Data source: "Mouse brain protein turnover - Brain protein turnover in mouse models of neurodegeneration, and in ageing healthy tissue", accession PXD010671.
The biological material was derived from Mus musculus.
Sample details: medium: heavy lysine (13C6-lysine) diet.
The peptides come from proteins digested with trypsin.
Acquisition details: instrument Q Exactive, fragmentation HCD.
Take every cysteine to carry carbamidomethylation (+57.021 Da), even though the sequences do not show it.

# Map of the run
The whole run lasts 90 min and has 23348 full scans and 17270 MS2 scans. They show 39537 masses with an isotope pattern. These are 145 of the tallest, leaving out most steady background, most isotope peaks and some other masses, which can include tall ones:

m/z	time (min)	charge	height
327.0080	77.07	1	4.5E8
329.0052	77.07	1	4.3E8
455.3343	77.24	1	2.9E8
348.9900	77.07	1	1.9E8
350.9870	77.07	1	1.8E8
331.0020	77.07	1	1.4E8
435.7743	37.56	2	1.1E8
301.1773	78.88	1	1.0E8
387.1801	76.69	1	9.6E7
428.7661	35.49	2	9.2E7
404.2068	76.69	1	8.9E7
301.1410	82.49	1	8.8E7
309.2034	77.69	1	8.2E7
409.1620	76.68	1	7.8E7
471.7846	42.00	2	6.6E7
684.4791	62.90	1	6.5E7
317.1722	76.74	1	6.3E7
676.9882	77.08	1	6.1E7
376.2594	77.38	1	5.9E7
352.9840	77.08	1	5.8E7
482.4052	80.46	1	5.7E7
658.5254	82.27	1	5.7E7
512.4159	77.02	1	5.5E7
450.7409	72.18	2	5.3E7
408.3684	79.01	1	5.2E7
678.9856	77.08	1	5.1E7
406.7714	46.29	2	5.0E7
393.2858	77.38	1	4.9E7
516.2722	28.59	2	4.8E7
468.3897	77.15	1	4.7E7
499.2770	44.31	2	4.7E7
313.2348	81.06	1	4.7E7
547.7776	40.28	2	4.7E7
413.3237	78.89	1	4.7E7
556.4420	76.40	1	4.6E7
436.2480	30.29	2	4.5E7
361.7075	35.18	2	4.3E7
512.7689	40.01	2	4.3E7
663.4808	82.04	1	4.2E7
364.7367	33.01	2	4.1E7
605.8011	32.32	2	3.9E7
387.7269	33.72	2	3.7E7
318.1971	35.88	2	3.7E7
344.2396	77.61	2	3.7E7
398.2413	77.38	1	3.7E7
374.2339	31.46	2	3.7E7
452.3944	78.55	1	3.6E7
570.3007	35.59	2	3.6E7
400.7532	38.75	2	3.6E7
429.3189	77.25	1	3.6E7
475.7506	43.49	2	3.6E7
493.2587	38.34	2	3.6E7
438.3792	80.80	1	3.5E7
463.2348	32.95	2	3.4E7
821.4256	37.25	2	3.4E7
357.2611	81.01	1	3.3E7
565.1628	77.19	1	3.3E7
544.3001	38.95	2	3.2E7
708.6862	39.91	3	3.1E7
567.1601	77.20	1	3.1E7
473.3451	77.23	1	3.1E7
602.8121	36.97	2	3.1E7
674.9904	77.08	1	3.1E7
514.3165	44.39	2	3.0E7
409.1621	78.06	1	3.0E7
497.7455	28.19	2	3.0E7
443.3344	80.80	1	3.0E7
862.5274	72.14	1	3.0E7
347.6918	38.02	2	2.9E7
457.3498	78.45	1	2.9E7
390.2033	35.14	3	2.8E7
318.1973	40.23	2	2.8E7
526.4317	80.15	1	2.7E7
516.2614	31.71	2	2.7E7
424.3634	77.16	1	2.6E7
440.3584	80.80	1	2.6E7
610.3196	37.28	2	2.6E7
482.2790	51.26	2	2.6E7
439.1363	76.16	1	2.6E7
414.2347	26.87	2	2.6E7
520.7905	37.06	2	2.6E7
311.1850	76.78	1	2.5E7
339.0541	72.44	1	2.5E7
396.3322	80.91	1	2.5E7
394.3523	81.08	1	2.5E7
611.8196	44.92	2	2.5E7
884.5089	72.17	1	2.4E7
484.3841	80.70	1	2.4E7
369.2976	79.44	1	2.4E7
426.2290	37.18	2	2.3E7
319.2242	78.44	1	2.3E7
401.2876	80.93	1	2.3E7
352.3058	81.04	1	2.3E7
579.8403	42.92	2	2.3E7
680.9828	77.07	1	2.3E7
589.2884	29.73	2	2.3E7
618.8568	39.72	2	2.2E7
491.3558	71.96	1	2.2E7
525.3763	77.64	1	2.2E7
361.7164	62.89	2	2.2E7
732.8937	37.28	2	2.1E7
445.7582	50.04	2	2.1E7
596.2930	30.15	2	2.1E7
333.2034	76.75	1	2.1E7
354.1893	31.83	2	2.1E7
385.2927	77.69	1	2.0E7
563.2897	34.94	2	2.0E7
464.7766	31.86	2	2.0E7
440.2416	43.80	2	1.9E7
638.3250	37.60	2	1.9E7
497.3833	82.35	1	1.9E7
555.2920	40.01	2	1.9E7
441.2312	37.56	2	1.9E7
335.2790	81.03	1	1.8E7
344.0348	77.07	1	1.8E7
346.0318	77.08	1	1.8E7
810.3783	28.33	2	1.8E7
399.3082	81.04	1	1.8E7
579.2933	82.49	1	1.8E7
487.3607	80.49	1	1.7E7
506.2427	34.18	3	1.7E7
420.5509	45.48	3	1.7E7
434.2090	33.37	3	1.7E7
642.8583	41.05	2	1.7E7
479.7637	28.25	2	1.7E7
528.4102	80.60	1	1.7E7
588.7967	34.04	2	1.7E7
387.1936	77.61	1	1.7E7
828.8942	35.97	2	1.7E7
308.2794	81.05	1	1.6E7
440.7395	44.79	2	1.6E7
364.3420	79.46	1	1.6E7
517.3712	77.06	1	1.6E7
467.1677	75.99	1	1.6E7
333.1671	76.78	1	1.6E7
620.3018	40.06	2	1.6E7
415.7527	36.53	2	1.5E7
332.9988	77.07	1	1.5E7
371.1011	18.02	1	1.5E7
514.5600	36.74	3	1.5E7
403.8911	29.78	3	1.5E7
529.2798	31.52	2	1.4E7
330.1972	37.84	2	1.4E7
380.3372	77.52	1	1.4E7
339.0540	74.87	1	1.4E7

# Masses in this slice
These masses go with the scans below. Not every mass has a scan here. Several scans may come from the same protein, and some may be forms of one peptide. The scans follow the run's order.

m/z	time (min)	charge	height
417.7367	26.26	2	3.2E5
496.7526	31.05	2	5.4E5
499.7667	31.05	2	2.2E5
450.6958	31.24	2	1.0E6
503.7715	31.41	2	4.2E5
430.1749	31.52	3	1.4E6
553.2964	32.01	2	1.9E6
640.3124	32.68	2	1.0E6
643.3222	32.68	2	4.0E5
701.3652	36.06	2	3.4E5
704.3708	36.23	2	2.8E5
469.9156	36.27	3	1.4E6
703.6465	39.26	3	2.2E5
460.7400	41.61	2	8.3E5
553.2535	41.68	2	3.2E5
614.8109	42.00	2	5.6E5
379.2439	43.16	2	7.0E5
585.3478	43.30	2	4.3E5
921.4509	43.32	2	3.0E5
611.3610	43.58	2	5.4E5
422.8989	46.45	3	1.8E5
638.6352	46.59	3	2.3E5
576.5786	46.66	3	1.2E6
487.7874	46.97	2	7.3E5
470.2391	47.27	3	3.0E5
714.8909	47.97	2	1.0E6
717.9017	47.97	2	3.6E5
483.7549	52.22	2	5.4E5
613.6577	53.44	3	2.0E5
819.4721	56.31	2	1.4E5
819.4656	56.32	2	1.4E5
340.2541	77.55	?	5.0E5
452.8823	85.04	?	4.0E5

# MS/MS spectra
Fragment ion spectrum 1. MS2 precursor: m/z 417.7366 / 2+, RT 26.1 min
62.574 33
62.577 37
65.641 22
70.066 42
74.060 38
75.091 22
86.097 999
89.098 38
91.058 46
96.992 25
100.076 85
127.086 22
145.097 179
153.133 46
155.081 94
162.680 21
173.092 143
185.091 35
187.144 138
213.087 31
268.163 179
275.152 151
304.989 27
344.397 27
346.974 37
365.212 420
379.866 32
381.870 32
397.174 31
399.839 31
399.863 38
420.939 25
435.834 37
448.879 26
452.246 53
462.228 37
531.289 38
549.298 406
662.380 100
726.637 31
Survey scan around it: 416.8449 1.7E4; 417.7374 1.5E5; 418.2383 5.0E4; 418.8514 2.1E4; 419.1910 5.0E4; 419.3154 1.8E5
Proposed peptides:
- ATLPSPDK(+6.02) | 0.99
From: Ubiquitin-like modifier-activating enzyme 1 (Uba1, Q02053)
Interpreted peaks: 70.066: Imm-P | 74.060: Imm-T | 86.097: Imm-L/I | 145.097: a(2) | 153.133: y(1) | 155.081: b(2)-H2O | 173.092: b(2) | 185.091: int PS | 213.087: int PD | 268.163: y(2) | 275.152: y(5)(2+) | 365.212: y(3) | 397.174: int PSPD | 452.246: y(4) | 531.289: y(5)-H2O | 549.298: y(5) | 662.380: y(6)

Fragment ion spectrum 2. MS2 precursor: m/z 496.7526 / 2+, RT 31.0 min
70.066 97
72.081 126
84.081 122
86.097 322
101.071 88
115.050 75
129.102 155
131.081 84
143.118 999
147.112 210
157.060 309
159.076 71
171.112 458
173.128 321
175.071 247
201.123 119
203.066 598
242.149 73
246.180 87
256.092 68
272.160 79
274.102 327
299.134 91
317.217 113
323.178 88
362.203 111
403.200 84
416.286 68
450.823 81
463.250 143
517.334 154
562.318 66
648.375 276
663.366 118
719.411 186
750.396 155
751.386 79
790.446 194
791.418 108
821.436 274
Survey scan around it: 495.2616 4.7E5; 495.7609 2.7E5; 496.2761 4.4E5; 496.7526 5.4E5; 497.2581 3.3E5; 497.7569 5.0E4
Proposed peptides:
- SDAAMTVAVK | 0.90
From: Mast/stem cell growth factor receptor Kit (Kit, P05532)
Interpreted peaks: 72.081: Imm-V | 84.081: Imm-K-NH3 | 129.102: y(1)-H2O | 147.112: y(1) | 175.071: a(2) | 203.066: b(2) | 246.180: y(2) | 256.092: b(3)-H2O | 272.160: int TVA | 274.102: b(3) | 317.217: y(3) | 403.200: int AMTV | 416.286: y(4) | 517.334: y(5) | 648.375: y(6) | 719.411: y(7) | 790.446: y(8)

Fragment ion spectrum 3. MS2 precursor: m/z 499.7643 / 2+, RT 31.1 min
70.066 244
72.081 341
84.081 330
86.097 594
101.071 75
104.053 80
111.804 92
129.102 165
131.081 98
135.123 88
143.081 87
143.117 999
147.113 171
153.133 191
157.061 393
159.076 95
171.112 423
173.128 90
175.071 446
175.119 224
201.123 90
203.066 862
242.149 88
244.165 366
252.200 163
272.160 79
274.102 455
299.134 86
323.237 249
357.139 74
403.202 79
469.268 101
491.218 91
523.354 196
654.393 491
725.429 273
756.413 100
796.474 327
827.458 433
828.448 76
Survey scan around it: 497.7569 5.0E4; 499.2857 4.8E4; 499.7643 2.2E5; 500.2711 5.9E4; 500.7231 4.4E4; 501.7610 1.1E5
Compared with scan 2, this peptide measures about 6.02 Da heavier. Recurring here: scan 2's b(2) and b(3). Moved by the same mass: that scan's y(1) to 153.133, y(2) to 252.200, y(3) to 323.237, y(5) to 523.354, y(6) to 654.393.
Proposed peptides:
- SDAAMTVAVK(+6.02) | 0.99
From: Mast/stem cell growth factor receptor Kit (Kit, P05532)
Interpreted peaks: 72.081: Imm-V | 104.053: Imm-M | 135.123: y(1)-H2O | 143.081: int AA | 143.117: int VA-CO | 153.133: y(1) | 171.112: int VA | 173.128: int TV-CO | 175.071: a(2) | 201.123: int TV | 203.066: b(2) | 252.200: y(2) | 272.160: int TVA | 274.102: b(3) | 323.237: y(3) | 403.202: int AMTV | 523.354: y(5) | 654.393: y(6) | 725.429: y(7) | 796.474: y(8)

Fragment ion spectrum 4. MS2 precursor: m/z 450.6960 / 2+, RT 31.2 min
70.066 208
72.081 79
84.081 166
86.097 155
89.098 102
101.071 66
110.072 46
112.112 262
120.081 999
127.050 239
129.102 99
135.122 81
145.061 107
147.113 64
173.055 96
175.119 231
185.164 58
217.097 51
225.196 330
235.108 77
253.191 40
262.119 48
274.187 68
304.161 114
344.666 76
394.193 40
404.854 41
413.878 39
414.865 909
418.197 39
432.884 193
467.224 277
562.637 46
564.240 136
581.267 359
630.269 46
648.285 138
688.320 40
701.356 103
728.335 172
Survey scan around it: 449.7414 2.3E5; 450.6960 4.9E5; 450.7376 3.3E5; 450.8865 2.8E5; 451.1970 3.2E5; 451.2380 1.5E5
Proposed peptides:
- GDFNYER | 0.99
From: Mast/stem cell growth factor receptor Kit (Kit, P05532)
Interpreted peaks: 120.081: Imm-F | 145.061: a(2) | 173.055: b(2) | 175.119: y(1) | 304.161: y(2) | 467.224: y(3) | 564.240: y(4)-NH3 | 581.267: y(4) | 728.335: y(5)

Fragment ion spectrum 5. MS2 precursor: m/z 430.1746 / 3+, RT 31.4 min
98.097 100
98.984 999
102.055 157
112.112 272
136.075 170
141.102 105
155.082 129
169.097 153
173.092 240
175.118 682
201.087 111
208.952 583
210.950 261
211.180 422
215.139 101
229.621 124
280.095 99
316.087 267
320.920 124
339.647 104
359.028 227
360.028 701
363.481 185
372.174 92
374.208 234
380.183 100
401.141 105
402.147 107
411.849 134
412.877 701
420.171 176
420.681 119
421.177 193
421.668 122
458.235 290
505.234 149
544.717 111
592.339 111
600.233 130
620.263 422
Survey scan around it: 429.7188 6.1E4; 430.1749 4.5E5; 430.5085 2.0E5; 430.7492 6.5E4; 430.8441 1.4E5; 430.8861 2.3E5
Proposed peptides:
- AENYDISPADR plus a calcium ion in place of two protons (+37.947 Da), site not determined | 0.25
From: Ubiquitin-like modifier-activating enzyme 1 (Uba1, Q02053), if the peptide is right
Interpreted peaks: 102.055: Imm-E | 136.075: Imm-Y | 173.092: a(2) | 175.118: y(1) | 201.087: b(2) | 229.621: y(4)(2+) | 363.481: y(9)(3+) | 458.235: y(4) | 544.717: y(9)(2+) | 600.233: y(10)-H2O(2+)

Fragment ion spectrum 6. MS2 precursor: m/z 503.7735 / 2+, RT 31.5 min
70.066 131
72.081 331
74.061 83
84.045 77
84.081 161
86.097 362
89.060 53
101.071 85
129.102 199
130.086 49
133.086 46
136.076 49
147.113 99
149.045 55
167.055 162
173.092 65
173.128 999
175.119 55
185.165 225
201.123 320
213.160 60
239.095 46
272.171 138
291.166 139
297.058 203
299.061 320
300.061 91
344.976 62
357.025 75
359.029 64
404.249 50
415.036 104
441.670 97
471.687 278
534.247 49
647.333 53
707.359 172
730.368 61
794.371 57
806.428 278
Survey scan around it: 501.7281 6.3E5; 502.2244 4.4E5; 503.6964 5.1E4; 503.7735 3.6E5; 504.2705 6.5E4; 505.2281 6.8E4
Proposed peptides:
- TVVSSEISGK | 0.99
From: Phosphatidylinositol 4,5-bisphosphate 3-kinase catalytic subunit beta isoform (Pik3cb, Q8BTI9)
Interpreted peaks: 72.081: Imm-V | 74.061: a(1) | 84.045: Imm-E-H2O | 84.081: Imm-K-NH3 | 86.097: Imm-L/I | 129.102: y(1)-H2O | 130.086: y(1)-NH3 | 147.113: y(1) | 173.128: a(2) | 201.123: b(2) | 291.166: y(3) | 404.249: y(4) | 707.359: y(7) | 806.428: y(8)

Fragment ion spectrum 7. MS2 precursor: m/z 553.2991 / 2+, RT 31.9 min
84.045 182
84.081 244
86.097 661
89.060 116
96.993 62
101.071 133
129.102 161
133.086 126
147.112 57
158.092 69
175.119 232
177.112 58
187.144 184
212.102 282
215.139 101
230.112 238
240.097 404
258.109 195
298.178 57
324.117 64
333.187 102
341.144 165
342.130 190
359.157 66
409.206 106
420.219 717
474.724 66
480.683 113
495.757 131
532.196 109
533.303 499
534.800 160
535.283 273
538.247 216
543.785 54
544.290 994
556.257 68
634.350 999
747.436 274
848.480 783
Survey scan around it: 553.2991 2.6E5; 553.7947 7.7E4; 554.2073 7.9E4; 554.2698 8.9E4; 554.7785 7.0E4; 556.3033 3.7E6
Proposed peptides:
- QETLTISSAR | 0.99
From: Mast/stem cell growth factor receptor Kit (Kit, P05532)
Interpreted peaks: 84.045: Imm-E-H2O | 86.097: Imm-L/I | 101.071: a(1) | 158.092: y(1)-NH3 | 175.119: y(1) | 187.144: int TL-CO | 215.139: int TL | 230.112: a(2) | 240.097: b(2)-H2O | 258.109: b(2) | 333.187: y(3) | 341.144: b(3)-H2O | 342.130: b(3)-NH3 | 359.157: b(3) | 420.219: y(4) | 533.303: y(5) | 544.290: precursor-H2O(2+) | 556.257: b(5)-NH3 | 634.350: y(6) | 747.436: y(7) | 848.480: y(8)

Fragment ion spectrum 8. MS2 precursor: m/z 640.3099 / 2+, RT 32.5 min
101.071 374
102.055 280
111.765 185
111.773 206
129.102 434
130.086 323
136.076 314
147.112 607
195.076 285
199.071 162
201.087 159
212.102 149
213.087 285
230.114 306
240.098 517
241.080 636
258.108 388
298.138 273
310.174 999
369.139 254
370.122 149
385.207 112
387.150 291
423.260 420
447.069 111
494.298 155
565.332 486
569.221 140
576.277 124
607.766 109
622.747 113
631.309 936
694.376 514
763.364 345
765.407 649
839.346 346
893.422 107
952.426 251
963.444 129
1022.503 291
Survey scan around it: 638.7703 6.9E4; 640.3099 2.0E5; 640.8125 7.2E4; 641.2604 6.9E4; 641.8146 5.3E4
Proposed peptides:
- QEEQAEAALYK | 0.99
From: Mast/stem cell growth factor receptor Kit (Kit, P05532)
Interpreted peaks: 101.071: a(1) | 102.055: Imm-E | 129.102: y(1)-H2O | 130.086: y(1)-NH3 | 136.076: Imm-Y | 147.112: y(1) | 201.087: int AE | 230.114: a(2) | 240.098: b(2)-H2O | 241.080: b(2)-NH3 | 258.108: b(2) | 310.174: y(2) | 369.139: b(3)-H2O | 370.122: b(3)-NH3 | 385.207: int EAAL | 387.150: b(3) | 423.260: y(3) | 494.298: y(4) | 565.332: y(5) | 569.221: b(5)-NH3 | 576.277: y(10)(2+) | 631.309: precursor-H2O(2+) | 694.376: y(6) | 765.407: y(7) | 839.346: b(8)-H2O | 952.426: b(9)-H2O | 1022.503: y(9)

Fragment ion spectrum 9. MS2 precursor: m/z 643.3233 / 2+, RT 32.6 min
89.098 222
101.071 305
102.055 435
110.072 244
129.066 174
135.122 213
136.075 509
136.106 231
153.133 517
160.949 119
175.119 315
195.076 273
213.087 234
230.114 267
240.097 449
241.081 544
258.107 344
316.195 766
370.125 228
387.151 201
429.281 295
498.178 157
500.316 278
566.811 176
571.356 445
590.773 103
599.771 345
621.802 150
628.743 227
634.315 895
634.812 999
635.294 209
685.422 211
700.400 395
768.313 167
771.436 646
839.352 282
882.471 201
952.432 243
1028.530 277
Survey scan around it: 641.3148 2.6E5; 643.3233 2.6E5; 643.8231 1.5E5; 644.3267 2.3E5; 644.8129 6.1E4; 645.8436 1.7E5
Relative to scan 8, the neutral mass is about 6.03 Da heavier. Shared peaks include that scan's b(2) and b(3). Moved by the same mass: scan 8's y(2) to 316.195, y(3) to 429.281, y(4) to 500.316, y(5) to 571.356, y(6) to 700.400.
Proposed peptides:
- QEEQAEAALYK(+6.02) | 0.99
From: Mast/stem cell growth factor receptor Kit (Kit, P05532)
Interpreted peaks: 101.071: a(1) | 102.055: Imm-E | 135.122: y(1)-H2O | 136.075: Imm-Y | 136.106: y(1)-NH3 | 153.133: y(1) | 230.114: a(2) | 240.097: b(2)-H2O | 241.081: b(2)-NH3 | 258.107: b(2) | 316.195: y(2) | 370.125: b(3)-NH3 | 387.151: b(3) | 429.281: y(3) | 498.178: b(4)-NH3 | 500.316: y(4) | 571.356: y(5) | 634.315: precursor-H2O(2+) | 634.812: precursor-NH3(2+) | 700.400: y(6) | 768.313: b(7)-H2O | 771.436: y(7) | 839.352: b(8)-H2O | 882.471: y(8)-NH3 | 952.432: b(9)-H2O | 1028.530: y(9)

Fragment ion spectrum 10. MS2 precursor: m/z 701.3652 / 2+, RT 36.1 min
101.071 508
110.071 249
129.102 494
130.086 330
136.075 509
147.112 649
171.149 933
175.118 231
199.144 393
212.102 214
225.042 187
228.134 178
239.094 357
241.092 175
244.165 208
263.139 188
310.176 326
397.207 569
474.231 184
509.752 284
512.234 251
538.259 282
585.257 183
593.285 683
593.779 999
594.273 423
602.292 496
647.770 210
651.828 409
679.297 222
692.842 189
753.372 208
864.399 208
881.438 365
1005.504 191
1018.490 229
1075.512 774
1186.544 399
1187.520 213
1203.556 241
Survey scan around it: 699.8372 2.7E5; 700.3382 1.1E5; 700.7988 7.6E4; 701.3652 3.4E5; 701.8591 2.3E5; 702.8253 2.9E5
Proposed peptides:
- VVQGHQQLDSYK | 0.99
From: Ubiquitin-like modifier-activating enzyme 1 (Uba1, Q02053)
Interpreted peaks: 101.071: Imm-Q | 110.071: Imm-H | 129.102: y(1)-H2O | 130.086: y(1)-NH3 | 136.075: Imm-Y | 147.112: y(1) | 171.149: a(2) | 199.144: b(2) | 228.134: int VQ | 310.176: y(2) | 397.207: y(3) | 509.752: y(8)(2+) | 512.234: y(4) | 538.259: y(9)(2+) | 593.285: y(10)-H2O(2+) | 593.779: y(10)-NH3(2+) | 602.292: y(10)(2+) | 651.828: y(11)(2+) | 692.842: precursor-NH3(2+) | 753.372: y(6) | 864.399: y(7)-NH3 | 881.438: y(7) | 1005.504: b(9) | 1018.490: y(8) | 1075.512: y(9) | 1186.544: y(10)-NH3 | 1203.556: y(10)

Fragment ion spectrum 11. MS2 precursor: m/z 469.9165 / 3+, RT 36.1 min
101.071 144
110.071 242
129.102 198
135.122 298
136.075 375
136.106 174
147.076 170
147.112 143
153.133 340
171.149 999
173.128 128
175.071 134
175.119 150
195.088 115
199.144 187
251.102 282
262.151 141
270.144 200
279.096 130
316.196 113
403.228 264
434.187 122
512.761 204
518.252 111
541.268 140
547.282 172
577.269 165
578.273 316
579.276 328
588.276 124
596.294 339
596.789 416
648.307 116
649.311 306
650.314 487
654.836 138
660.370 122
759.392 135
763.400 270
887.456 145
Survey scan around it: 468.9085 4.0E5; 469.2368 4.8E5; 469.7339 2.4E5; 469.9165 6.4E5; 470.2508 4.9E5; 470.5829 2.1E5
Against scan 10, this peptide measures about 6.01 Da heavier. The peaks in common include that scan's b(2). Moved by the same mass: scan 10's y(2) to 316.196, y(3) to 403.228, y(4) to 518.252, y(6) to 759.392, y(7) to 887.456.
Proposed peptides:
- VVQGHQQLDSYK(+6.02) | 0.99
From: Ubiquitin-like modifier-activating enzyme 1 (Uba1, Q02053)
Interpreted peaks: 101.071: Imm-Q | 110.071: Imm-H | 135.122: y(1)-H2O | 136.075: Imm-Y | 136.106: y(1)-NH3 | 153.133: y(1) | 171.149: a(2) | 195.088: int GH | 199.144: b(2) | 251.102: int SY | 316.196: y(2) | 403.228: y(3) | 512.761: y(8)(2+) | 518.252: y(4) | 541.268: y(9)(2+) | 596.294: y(10)-H2O(2+) | 596.789: y(10)-NH3(2+) | 654.836: y(11)(2+) | 759.392: y(6) | 887.456: y(7)

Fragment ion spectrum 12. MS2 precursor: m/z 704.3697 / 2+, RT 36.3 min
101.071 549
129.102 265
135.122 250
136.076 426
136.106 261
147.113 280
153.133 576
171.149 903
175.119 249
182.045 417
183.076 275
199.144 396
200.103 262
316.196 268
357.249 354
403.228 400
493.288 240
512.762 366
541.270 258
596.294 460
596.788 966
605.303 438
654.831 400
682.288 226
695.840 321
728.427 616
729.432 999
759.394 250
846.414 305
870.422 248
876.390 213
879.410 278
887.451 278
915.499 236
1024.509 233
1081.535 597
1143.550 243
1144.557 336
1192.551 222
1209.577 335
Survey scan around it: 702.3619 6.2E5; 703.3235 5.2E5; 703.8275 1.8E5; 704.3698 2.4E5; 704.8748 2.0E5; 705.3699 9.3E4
The same neutral mass as scan 11, at another charge and at about the same time. Recurring here: that scan's y(1), y(2), y(3), y(6), y(7), y(8)(2+), y(9)(2+) and y(11)(2+).
Proposed peptides:
- VVQGHQQLDSYK(+6.02) | 0.99
From: Ubiquitin-like modifier-activating enzyme 1 (Uba1, Q02053)
Interpreted peaks: 101.071: Imm-Q | 135.122: y(1)-H2O | 136.076: Imm-Y | 136.106: y(1)-NH3 | 153.133: y(1) | 171.149: a(2) | 199.144: b(2) | 316.196: y(2) | 403.228: y(3) | 512.762: y(8)(2+) | 541.270: y(9)(2+) | 596.294: y(10)-H2O(2+) | 596.788: y(10)-NH3(2+) | 605.303: y(10)(2+) | 654.831: y(11)(2+) | 759.394: y(6) | 870.422: y(7)-NH3 | 887.451: y(7) | 1024.509: y(8) | 1081.535: y(9) | 1192.551: y(10)-NH3 | 1209.577: y(10)

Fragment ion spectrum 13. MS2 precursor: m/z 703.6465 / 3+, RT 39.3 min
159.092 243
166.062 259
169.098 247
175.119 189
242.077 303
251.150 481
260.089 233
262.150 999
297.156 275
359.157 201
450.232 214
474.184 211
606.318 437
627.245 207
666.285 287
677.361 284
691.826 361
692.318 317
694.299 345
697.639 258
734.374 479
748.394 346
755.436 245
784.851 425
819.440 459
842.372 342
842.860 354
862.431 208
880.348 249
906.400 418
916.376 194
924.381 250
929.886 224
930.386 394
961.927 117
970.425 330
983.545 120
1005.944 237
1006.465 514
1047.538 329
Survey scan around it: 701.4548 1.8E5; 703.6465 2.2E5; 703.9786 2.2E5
Proposed peptides: not identified

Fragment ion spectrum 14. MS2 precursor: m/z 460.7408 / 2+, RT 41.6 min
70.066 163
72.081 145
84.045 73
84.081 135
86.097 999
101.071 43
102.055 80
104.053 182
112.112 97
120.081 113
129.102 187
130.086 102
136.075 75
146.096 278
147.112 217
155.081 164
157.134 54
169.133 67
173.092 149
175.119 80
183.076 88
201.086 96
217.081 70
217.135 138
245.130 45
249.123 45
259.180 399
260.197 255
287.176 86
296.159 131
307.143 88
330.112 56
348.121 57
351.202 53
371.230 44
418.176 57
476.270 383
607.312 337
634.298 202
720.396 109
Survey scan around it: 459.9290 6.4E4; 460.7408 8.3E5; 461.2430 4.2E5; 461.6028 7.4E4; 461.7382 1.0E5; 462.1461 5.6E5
Proposed peptides:
- EALMSELK | 0.98
From: Mast/stem cell growth factor receptor Kit (Kit, P05532) (or a close relative)
Interpreted peaks: 84.045: Imm-E-H2O | 84.081: Imm-K-NH3 | 86.097: Imm-L/I | 102.055: a(1) | 104.053: Imm-M | 129.102: y(1)-H2O | 130.086: y(1)-NH3 | 147.112: y(1) | 173.092: a(2) | 183.076: b(2)-H2O | 201.086: b(2) | 217.081: int SE | 217.135: int LM-CO | 245.130: int LM | 260.197: y(2) | 296.159: b(3)-H2O | 330.112: int MSE-H2O | 348.121: int MSE | 371.230: y(3)-H2O | 476.270: y(4) | 607.312: y(5) | 720.396: y(6)

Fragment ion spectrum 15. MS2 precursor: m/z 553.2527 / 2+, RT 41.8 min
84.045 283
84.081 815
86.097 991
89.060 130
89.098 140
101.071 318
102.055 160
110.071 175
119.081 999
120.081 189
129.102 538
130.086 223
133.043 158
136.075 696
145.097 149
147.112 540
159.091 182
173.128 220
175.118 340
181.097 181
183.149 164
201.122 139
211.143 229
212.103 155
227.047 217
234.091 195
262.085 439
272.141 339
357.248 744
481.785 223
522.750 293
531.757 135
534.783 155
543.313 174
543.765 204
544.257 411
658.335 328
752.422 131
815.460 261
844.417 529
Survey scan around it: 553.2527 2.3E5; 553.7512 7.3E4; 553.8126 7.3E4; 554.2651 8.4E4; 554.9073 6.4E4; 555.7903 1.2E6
Proposed peptides:
- TCWDADPLK | 0.99
From: Mast/stem cell growth factor receptor Kit (Kit, P05532)
Interpreted peaks: 84.081: Imm-K-NH3 | 86.097: Imm-L/I | 129.102: y(1)-H2O | 130.086: y(1)-NH3 | 133.043: Imm-C(cam) | 147.112: y(1) | 159.091: Imm-W | 234.091: a(2) | 262.085: b(2) | 357.248: y(3) | 543.313: y(5) | 658.335: y(6) | 844.417: y(7)

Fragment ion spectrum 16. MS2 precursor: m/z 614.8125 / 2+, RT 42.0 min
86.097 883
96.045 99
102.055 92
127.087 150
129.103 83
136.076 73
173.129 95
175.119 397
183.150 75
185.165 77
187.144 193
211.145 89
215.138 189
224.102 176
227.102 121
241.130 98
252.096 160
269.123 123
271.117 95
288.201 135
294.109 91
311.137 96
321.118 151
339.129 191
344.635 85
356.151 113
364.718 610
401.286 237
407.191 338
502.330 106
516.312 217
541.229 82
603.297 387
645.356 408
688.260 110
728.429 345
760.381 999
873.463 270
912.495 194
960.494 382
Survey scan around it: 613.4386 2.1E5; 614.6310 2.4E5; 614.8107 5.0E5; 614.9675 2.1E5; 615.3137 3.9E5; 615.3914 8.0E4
Proposed peptides:
- (+26.02)-QNSLDEDLIR | 0.80
From: Ubiquitin-like modifier-activating enzyme 1 (Uba1, Q02053), if the peptide is right
Interpreted peaks: 86.097: Imm-L/I | 102.055: Imm-E | 127.087: a(1) | 175.119: y(1) | 241.130: a(2) | 252.096: b(2)-NH3 | 269.123: b(2) | 288.201: y(2) | 339.129: b(3)-NH3 | 356.151: b(3) | 401.286: y(3) | 516.312: y(4) | 645.356: y(5) | 760.381: y(6) | 873.463: y(7) | 960.494: y(8)

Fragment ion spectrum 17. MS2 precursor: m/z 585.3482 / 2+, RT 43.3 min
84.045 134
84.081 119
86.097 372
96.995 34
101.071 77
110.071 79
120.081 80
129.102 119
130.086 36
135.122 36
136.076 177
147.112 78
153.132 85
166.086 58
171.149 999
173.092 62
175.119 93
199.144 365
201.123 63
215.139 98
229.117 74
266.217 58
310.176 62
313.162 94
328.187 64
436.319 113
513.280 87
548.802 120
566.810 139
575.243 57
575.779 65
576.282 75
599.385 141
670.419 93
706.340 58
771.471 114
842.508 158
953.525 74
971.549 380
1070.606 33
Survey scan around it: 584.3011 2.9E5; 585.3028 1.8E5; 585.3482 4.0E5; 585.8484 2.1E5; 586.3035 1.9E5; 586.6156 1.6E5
Proposed peptides:
- VVEATAYGLIK(+6.02) | 0.99
From: Mast/stem cell growth factor receptor Kit (Kit, P05532)
Interpreted peaks: 84.045: Imm-E-H2O | 86.097: Imm-L/I | 135.122: y(1)-H2O | 136.076: Imm-Y | 153.132: y(1) | 171.149: a(2) | 173.092: int AT | 199.144: b(2) | 201.123: int VE-CO | 229.117: int VE | 266.217: y(2) | 310.176: b(3)-H2O | 328.187: b(3) | 436.319: y(4) | 599.385: y(5) | 670.419: y(6) | 771.471: y(7) | 842.508: y(8) | 971.549: y(9) | 1070.606: y(10)

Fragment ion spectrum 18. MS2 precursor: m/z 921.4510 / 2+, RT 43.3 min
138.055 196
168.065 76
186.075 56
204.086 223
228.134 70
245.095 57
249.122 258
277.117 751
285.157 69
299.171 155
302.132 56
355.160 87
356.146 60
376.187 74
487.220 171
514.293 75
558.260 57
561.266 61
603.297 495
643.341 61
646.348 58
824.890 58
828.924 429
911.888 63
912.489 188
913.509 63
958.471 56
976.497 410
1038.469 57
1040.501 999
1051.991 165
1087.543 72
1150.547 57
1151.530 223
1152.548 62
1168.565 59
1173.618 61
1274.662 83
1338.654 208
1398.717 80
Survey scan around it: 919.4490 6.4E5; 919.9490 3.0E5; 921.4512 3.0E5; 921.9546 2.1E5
Proposed peptides:
- FEVQGLQPNGEEM(+15.99)TLK(+6.02) | 0.99
From: Ubiquitin-like modifier-activating enzyme 1 (Uba1, Q02053)
Interpreted peaks: 228.134: int VQ | 249.122: a(2) | 277.117: b(2) | 285.157: int VQG | 299.171: int QGL | 376.187: b(3) | 487.220: b(4)-NH3 | 514.293: y(4) | 561.266: b(5) | 643.341: y(5) | 976.497: y(9)-CH4SO | 1040.501: y(9) | 1150.547: y(10)-H2O | 1151.530: y(10)-NH3 | 1168.565: y(10) | 1274.662: y(12)-CH4SO | 1338.654: y(12)

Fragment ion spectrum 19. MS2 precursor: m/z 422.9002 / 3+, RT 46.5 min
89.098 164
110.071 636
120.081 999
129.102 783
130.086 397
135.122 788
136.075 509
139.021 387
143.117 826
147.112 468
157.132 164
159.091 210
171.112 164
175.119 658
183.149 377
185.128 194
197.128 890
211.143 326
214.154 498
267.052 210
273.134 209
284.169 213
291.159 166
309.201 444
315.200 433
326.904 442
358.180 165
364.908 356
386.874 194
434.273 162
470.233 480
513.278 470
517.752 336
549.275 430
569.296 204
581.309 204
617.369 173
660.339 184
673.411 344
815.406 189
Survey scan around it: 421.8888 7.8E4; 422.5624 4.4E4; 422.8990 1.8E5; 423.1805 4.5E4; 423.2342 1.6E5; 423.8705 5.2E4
Proposed peptides:
- QLPLM(+15.99)VVGEHK | 0.99
From: WD repeat-containing protein 47 (Wdr47, Q8CGF6)
Interpreted peaks: 110.071: Imm-H | 129.102: y(1)-H2O | 130.086: y(1)-NH3 | 147.112: y(1) | 214.154: a(2) | 284.169: y(2) | 358.180: int PLM(+15.99) | 434.273: b(4)-H2O | 470.233: y(4) | 513.278: y(9)(2+) | 569.296: y(5) | 581.309: b(5)-H2O | 815.406: y(7)

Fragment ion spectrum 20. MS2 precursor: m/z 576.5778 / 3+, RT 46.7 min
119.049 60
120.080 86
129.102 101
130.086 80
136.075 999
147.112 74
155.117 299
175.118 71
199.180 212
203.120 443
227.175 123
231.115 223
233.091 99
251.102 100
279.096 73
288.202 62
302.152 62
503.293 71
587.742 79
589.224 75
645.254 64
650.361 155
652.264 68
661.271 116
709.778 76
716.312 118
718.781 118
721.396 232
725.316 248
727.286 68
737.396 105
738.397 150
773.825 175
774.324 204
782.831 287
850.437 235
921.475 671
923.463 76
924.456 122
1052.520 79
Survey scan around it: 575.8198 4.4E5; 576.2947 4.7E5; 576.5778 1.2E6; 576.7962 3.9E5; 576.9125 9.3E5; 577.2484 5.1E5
Proposed peptides: unknown

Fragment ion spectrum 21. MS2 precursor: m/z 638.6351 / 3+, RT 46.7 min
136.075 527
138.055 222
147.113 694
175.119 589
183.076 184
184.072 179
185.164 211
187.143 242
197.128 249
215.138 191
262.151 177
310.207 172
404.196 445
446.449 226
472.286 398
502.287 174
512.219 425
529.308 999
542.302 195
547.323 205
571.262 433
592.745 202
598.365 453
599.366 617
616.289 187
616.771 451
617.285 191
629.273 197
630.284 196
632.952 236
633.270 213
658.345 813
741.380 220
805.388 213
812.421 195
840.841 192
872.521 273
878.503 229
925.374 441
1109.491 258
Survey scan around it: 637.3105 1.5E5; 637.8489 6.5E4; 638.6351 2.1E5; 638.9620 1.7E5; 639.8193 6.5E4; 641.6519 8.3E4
Proposed peptides:
- CTLHPNDSLAM(+15.99)EGPLSR | 0.99
From: Lethal(2) giant larvae protein homolog 1 (Llgl1, Q80Y17)
Interpreted peaks: 175.119: y(1) | 262.151: y(2) | 472.286: y(4) | 512.219: b(4) | 529.308: y(5) | 632.952: precursor-NH3(3+) | 658.345: y(6) | 805.388: y(7) | 812.421: y(8)-CH4SO | 925.374: b(8) | 1109.491: b(10)

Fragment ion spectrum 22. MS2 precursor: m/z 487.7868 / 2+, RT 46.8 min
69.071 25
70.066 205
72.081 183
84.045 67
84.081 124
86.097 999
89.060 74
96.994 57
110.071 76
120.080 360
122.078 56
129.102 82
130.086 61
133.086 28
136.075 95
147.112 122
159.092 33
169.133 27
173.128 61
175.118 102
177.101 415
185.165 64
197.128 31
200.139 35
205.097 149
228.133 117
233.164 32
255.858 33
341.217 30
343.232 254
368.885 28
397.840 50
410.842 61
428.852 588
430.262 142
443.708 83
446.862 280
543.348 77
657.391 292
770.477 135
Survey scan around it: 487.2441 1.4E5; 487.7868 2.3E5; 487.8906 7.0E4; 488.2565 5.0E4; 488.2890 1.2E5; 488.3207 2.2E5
Proposed peptides:
- GFINISPVK | 0.99
From: Mast/stem cell growth factor receptor Kit (Kit, P05532)
Interpreted peaks: 70.066: Imm-P | 72.081: Imm-V | 84.081: Imm-K-NH3 | 86.097: Imm-L/I | 120.080: Imm-F | 129.102: y(1)-H2O | 130.086: y(1)-NH3 | 147.112: y(1) | 169.133: int PV-CO | 177.101: a(2) | 197.128: int PV | 200.139: int IN-CO | 205.097: b(2) | 228.133: int IN | 341.217: int INI | 343.232: y(3) | 430.262: y(4) | 543.348: y(5) | 657.391: y(6) | 770.477: y(7)

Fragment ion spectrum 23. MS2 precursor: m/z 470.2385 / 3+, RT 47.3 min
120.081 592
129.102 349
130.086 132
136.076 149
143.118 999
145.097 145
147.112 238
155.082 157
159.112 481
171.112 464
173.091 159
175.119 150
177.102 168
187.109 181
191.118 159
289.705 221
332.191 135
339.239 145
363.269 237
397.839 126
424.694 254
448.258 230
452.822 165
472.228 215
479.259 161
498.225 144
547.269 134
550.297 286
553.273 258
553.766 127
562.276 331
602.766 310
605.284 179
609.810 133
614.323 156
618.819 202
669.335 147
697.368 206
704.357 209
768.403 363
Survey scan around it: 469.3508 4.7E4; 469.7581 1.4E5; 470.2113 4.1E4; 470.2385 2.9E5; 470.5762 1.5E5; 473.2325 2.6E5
Proposed peptides:
- ATLPSPDKLPGFK and a calcium ion in place of two protons (+37.947 Da), position not fixed by the fragments | 0.90
From: Ubiquitin-like modifier-activating enzyme 1 (Uba1, Q02053)
Interpreted peaks: 120.081: Imm-F | 129.102: y(1)-H2O | 130.086: y(1)-NH3 | 145.097: a(2) | 147.112: y(1) | 155.082: b(2)-H2O | 173.091: b(2) | 339.239: int KLP | 424.694: b(8)(2+) | 448.258: y(4) | 472.228: b(9)-H2O(2+) | 553.273: y(10)-H2O(2+) | 553.766: y(10)-NH3(2+) | 562.276: y(10)(2+) | 609.810: y(11)-H2O(2+) | 618.819: y(11)(2+) | 669.335: y(12)(2+)

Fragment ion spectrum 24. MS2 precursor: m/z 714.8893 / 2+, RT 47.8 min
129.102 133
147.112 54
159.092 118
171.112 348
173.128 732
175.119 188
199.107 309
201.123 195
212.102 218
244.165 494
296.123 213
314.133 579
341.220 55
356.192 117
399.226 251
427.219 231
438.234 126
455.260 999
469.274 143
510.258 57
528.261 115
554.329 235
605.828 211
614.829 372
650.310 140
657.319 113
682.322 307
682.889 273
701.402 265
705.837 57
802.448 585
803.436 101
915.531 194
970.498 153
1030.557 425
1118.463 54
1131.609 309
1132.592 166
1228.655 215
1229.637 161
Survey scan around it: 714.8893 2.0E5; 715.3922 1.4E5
Proposed peptides:
- SLPTDLTFVPNPK | 0.99
From: Mast/stem cell growth factor receptor Kit (Kit, P05532)
Interpreted peaks: 129.102: y(1)-H2O | 147.112: y(1) | 171.112: int PT-CO | 173.128: a(2) | 199.107: int PT | 201.123: b(2) | 212.102: int PN | 244.165: y(2) | 296.123: int PTD-H2O | 314.133: int PTD | 399.226: b(4) | 427.219: int LPTD | 438.234: y(4)-NH3 | 455.260: y(4) | 554.329: y(5) | 605.828: y(11)-H2O(2+) | 614.829: y(11)(2+) | 701.402: y(6) | 802.448: y(7) | 915.531: y(8) | 1030.557: y(9) | 1131.609: y(10) | 1228.655: y(11)

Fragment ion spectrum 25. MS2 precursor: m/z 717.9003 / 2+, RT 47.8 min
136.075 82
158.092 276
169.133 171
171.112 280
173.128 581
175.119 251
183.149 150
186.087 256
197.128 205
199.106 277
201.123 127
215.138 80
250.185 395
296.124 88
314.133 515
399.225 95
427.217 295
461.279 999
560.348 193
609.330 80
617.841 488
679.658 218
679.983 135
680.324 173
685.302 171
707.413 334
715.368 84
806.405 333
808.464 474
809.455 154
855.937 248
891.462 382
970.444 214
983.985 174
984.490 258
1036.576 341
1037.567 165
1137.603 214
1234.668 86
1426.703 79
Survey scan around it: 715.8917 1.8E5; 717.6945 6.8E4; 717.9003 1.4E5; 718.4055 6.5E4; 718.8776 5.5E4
Relative to scan 24, this peptide measures about 6.02 Da heavier. The peaks in common include that scan's b(2) and b(4). Moved by the same mass: scan 24's y(2) to 250.185, y(4) to 461.279, y(5) to 560.348, y(6) to 707.413, y(7) to 808.464.
Proposed peptides:
- SLPTDLTFVPNPK(+6.02) | 0.99
From: Mast/stem cell growth factor receptor Kit (Kit, P05532)
Interpreted peaks: 169.133: int VP-CO | 171.112: int PT-CO | 173.128: a(2) | 197.128: int VP | 199.106: int PT | 201.123: b(2) | 215.138: int LT | 250.185: y(2) | 296.124: int PTD-H2O | 314.133: int PTD | 399.225: b(4) | 427.217: int LPTD | 461.279: y(4) | 560.348: y(5) | 609.330: b(6)-H2O | 617.841: y(11)(2+) | 707.413: y(6) | 808.464: y(7) | 1036.576: y(9) | 1234.668: y(11)

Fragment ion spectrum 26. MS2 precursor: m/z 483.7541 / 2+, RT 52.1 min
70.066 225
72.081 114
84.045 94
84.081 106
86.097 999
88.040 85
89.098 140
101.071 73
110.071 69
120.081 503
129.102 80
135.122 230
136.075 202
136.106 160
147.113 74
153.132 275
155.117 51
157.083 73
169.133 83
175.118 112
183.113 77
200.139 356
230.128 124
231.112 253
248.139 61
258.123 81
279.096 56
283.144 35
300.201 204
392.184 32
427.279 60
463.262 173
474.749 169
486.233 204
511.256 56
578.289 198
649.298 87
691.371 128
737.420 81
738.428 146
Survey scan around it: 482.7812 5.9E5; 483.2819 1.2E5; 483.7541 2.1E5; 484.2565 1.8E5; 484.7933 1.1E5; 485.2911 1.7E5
Proposed peptides:
- QFLDYFK(+6.02) | 0.99
From: Ubiquitin-like modifier-activating enzyme 1 (Uba1, Q02053) (or a close relative)
Interpreted peaks: 84.045: Imm-Q-NH3 | 86.097: Imm-L/I | 88.040: Imm-D | 101.071: a(1) | 120.081: Imm-F | 135.122: y(1)-H2O | 136.075: Imm-Y | 136.106: y(1)-NH3 | 153.132: y(1) | 248.139: a(2) | 258.123: b(2)-H2O | 279.096: int DY | 300.201: y(2) | 463.262: y(3) | 474.749: precursor-H2O(2+) | 486.233: b(4)-H2O | 578.289: y(4) | 649.298: b(5)-H2O | 691.371: y(5)

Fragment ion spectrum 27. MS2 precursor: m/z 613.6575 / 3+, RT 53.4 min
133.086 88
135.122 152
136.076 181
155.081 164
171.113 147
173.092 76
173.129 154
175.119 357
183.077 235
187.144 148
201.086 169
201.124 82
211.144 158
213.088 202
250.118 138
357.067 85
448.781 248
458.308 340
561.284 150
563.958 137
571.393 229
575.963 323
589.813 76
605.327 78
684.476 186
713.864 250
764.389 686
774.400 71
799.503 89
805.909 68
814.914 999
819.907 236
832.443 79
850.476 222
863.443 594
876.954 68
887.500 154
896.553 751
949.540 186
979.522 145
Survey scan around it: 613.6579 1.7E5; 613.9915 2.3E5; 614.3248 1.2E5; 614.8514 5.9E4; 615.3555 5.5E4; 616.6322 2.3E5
Proposed peptides:
- LPTTTFIGGPENTLSLR, carrying a sodium ion in place of a proton (+21.982 Da) at an undetermined site | 0.40
From: 2-oxoglutarate dehydrogenase-like, mitochondrial (Ogdhl, B2RXT3), if the peptide is right
Interpreted peaks: 175.119: y(1) | 211.144: b(2) | 575.963: y(16)(3+) | 589.813: y(11)(2+) | 713.864: y(13)(2+) | 764.389: y(14)(2+) | 805.909: y(15)-H2O(2+) | 814.914: y(15)(2+) | 863.443: y(16)(2+)

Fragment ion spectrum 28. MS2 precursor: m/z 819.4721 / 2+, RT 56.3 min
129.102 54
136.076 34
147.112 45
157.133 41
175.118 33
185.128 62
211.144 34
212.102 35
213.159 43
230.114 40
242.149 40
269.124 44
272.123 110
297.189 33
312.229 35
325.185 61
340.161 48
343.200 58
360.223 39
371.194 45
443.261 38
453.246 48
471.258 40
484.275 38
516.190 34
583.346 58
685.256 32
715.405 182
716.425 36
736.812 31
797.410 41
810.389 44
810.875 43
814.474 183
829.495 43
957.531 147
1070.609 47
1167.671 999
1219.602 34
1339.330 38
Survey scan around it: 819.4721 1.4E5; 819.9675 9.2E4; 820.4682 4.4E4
Proposed peptides:
- LAGTQPLE(+14.02)VLEAVQR | 0.90
From: Ubiquitin-like modifier-activating enzyme 1 (Uba1, Q02053)
Interpreted peaks: 157.133: a(2) | 175.118: y(1) | 185.128: b(2) | 211.144: int PL | 212.102: int TQ-H2O | 213.159: int VL | 230.114: int TQ | 242.149: b(3) | 325.185: b(4)-H2O | 343.200: b(4) | 443.261: a(5) | 453.246: b(5)-H2O | 471.258: b(5) | 715.405: y(6) | 814.474: y(7) | 957.531: y(8) | 1070.609: y(9) | 1167.671: y(10)

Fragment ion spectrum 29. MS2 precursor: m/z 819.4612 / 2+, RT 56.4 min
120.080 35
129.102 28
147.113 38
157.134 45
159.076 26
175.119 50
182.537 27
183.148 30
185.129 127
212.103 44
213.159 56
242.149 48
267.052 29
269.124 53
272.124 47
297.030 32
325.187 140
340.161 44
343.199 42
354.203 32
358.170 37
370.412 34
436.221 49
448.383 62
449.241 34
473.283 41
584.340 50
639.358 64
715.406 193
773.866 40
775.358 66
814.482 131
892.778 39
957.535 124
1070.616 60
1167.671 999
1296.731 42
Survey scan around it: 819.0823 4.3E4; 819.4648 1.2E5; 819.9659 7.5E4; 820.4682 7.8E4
The same precursor as scan 28 and at about the same time. Recurring here: scan 28's b(3), b(4), y(1), y(6), y(7), y(8), y(9) and y(10).
Proposed peptides:
- LAGTQPLE(+14.02)VLEAVQR | 0.90
From: Ubiquitin-like modifier-activating enzyme 1 (Uba1, Q02053)
Interpreted peaks: 157.134: a(2) | 159.076: int GT | 175.119: y(1) | 185.129: b(2) | 213.159: int VL | 242.149: b(3) | 325.187: b(4)-H2O | 343.199: b(4) | 354.203: int PLE(+14.02) | 358.170: int AGTQ | 473.283: y(4) | 584.340: y(10)(2+) | 639.358: y(11)-H2O(2+) | 715.406: y(6) | 814.482: y(7) | 957.535: y(8) | 1070.616: y(9) | 1167.671: y(10)

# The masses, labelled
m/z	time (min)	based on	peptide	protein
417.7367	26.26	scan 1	ATLPSPDK(+6.02)	Uba1
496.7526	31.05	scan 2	SDAAMTVAVK	Kit
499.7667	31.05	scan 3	SDAAMTVAVK(+6.02)	Kit
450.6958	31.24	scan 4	GDFNYER	Kit
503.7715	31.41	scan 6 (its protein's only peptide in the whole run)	TVVSSEISGK	Pik3cb (rests on one peptide)
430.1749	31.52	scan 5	AENYDISPADR and a calcium ion in place of two protons (+37.947 Da), position not fixed by the fragments (only a guess)	Uba1, if the peptide is right
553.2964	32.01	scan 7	QETLTISSAR	Kit
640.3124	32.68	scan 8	QEEQAEAALYK	Kit
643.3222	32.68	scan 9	QEEQAEAALYK(+6.02)	Kit
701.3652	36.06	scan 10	VVQGHQQLDSYK	Uba1
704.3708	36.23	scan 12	VVQGHQQLDSYK(+6.02)	Uba1
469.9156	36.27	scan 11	VVQGHQQLDSYK(+6.02)	Uba1
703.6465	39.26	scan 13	not assigned	-
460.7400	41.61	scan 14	EALMSELK	Kit (or a close relative)
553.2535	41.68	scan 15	TCWDADPLK	Kit
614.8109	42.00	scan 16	(+26.02)-QNSLDEDLIR (uncertain)	Uba1, if the peptide is right
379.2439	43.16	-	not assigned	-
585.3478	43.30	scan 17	VVEATAYGLIK(+6.02)	Kit
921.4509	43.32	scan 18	FEVQGLQPNGEEM(+15.99)TLK(+6.02)	Uba1
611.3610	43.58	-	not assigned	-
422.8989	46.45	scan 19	QLPLM(+15.99)VVGEHK	Wdr47
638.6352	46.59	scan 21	CTLHPNDSLAM(+15.99)EGPLSR	Llgl1
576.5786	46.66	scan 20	not assigned	-
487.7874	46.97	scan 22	GFINISPVK	Kit
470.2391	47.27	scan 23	ATLPSPDKLPGFK with a calcium ion in place of two protons (+37.947 Da); the site is not settled	Uba1
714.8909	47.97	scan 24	SLPTDLTFVPNPK	Kit
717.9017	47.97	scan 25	SLPTDLTFVPNPK(+6.02)	Kit
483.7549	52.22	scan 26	QFLDYFK(+6.02)	Uba1 (or a close relative)
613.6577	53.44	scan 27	LPTTTFIGGPENTLSLR, carrying a sodium ion in place of a proton (+21.982 Da) at an undetermined site (only a guess)	Ogdhl, if the peptide is right
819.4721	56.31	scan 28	LAGTQPLE(+14.02)VLEAVQR	Uba1
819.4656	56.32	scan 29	LAGTQPLE(+14.02)VLEAVQR	Uba1
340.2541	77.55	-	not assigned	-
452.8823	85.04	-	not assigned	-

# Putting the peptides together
- Scans 1, 10, 11, 12, 18, 23, 26, 28 and 29: 6 peptides of Ubiquitin-like modifier-activating enzyme 1 (Uba1, Q02053). These scans cover residues 679-693, 831-843, 912-923 and 958-980 of its 1058 residues. 1 of the peptides could also come from a close relative. Scans 5 and 16 may belong here too.
- Scans 2, 3, 4, 7, 8, 9, 14, 15, 17, 22, 24 and 25: 9 peptides of Mast/stem cell growth factor receptor Kit (Kit, P05532). These scans cover residues 156-168, 268-284, 314-322, 606-626, 638-645, 697-707 and 907-915 of its 979 residues. 1 of the peptides could also come from a close relative.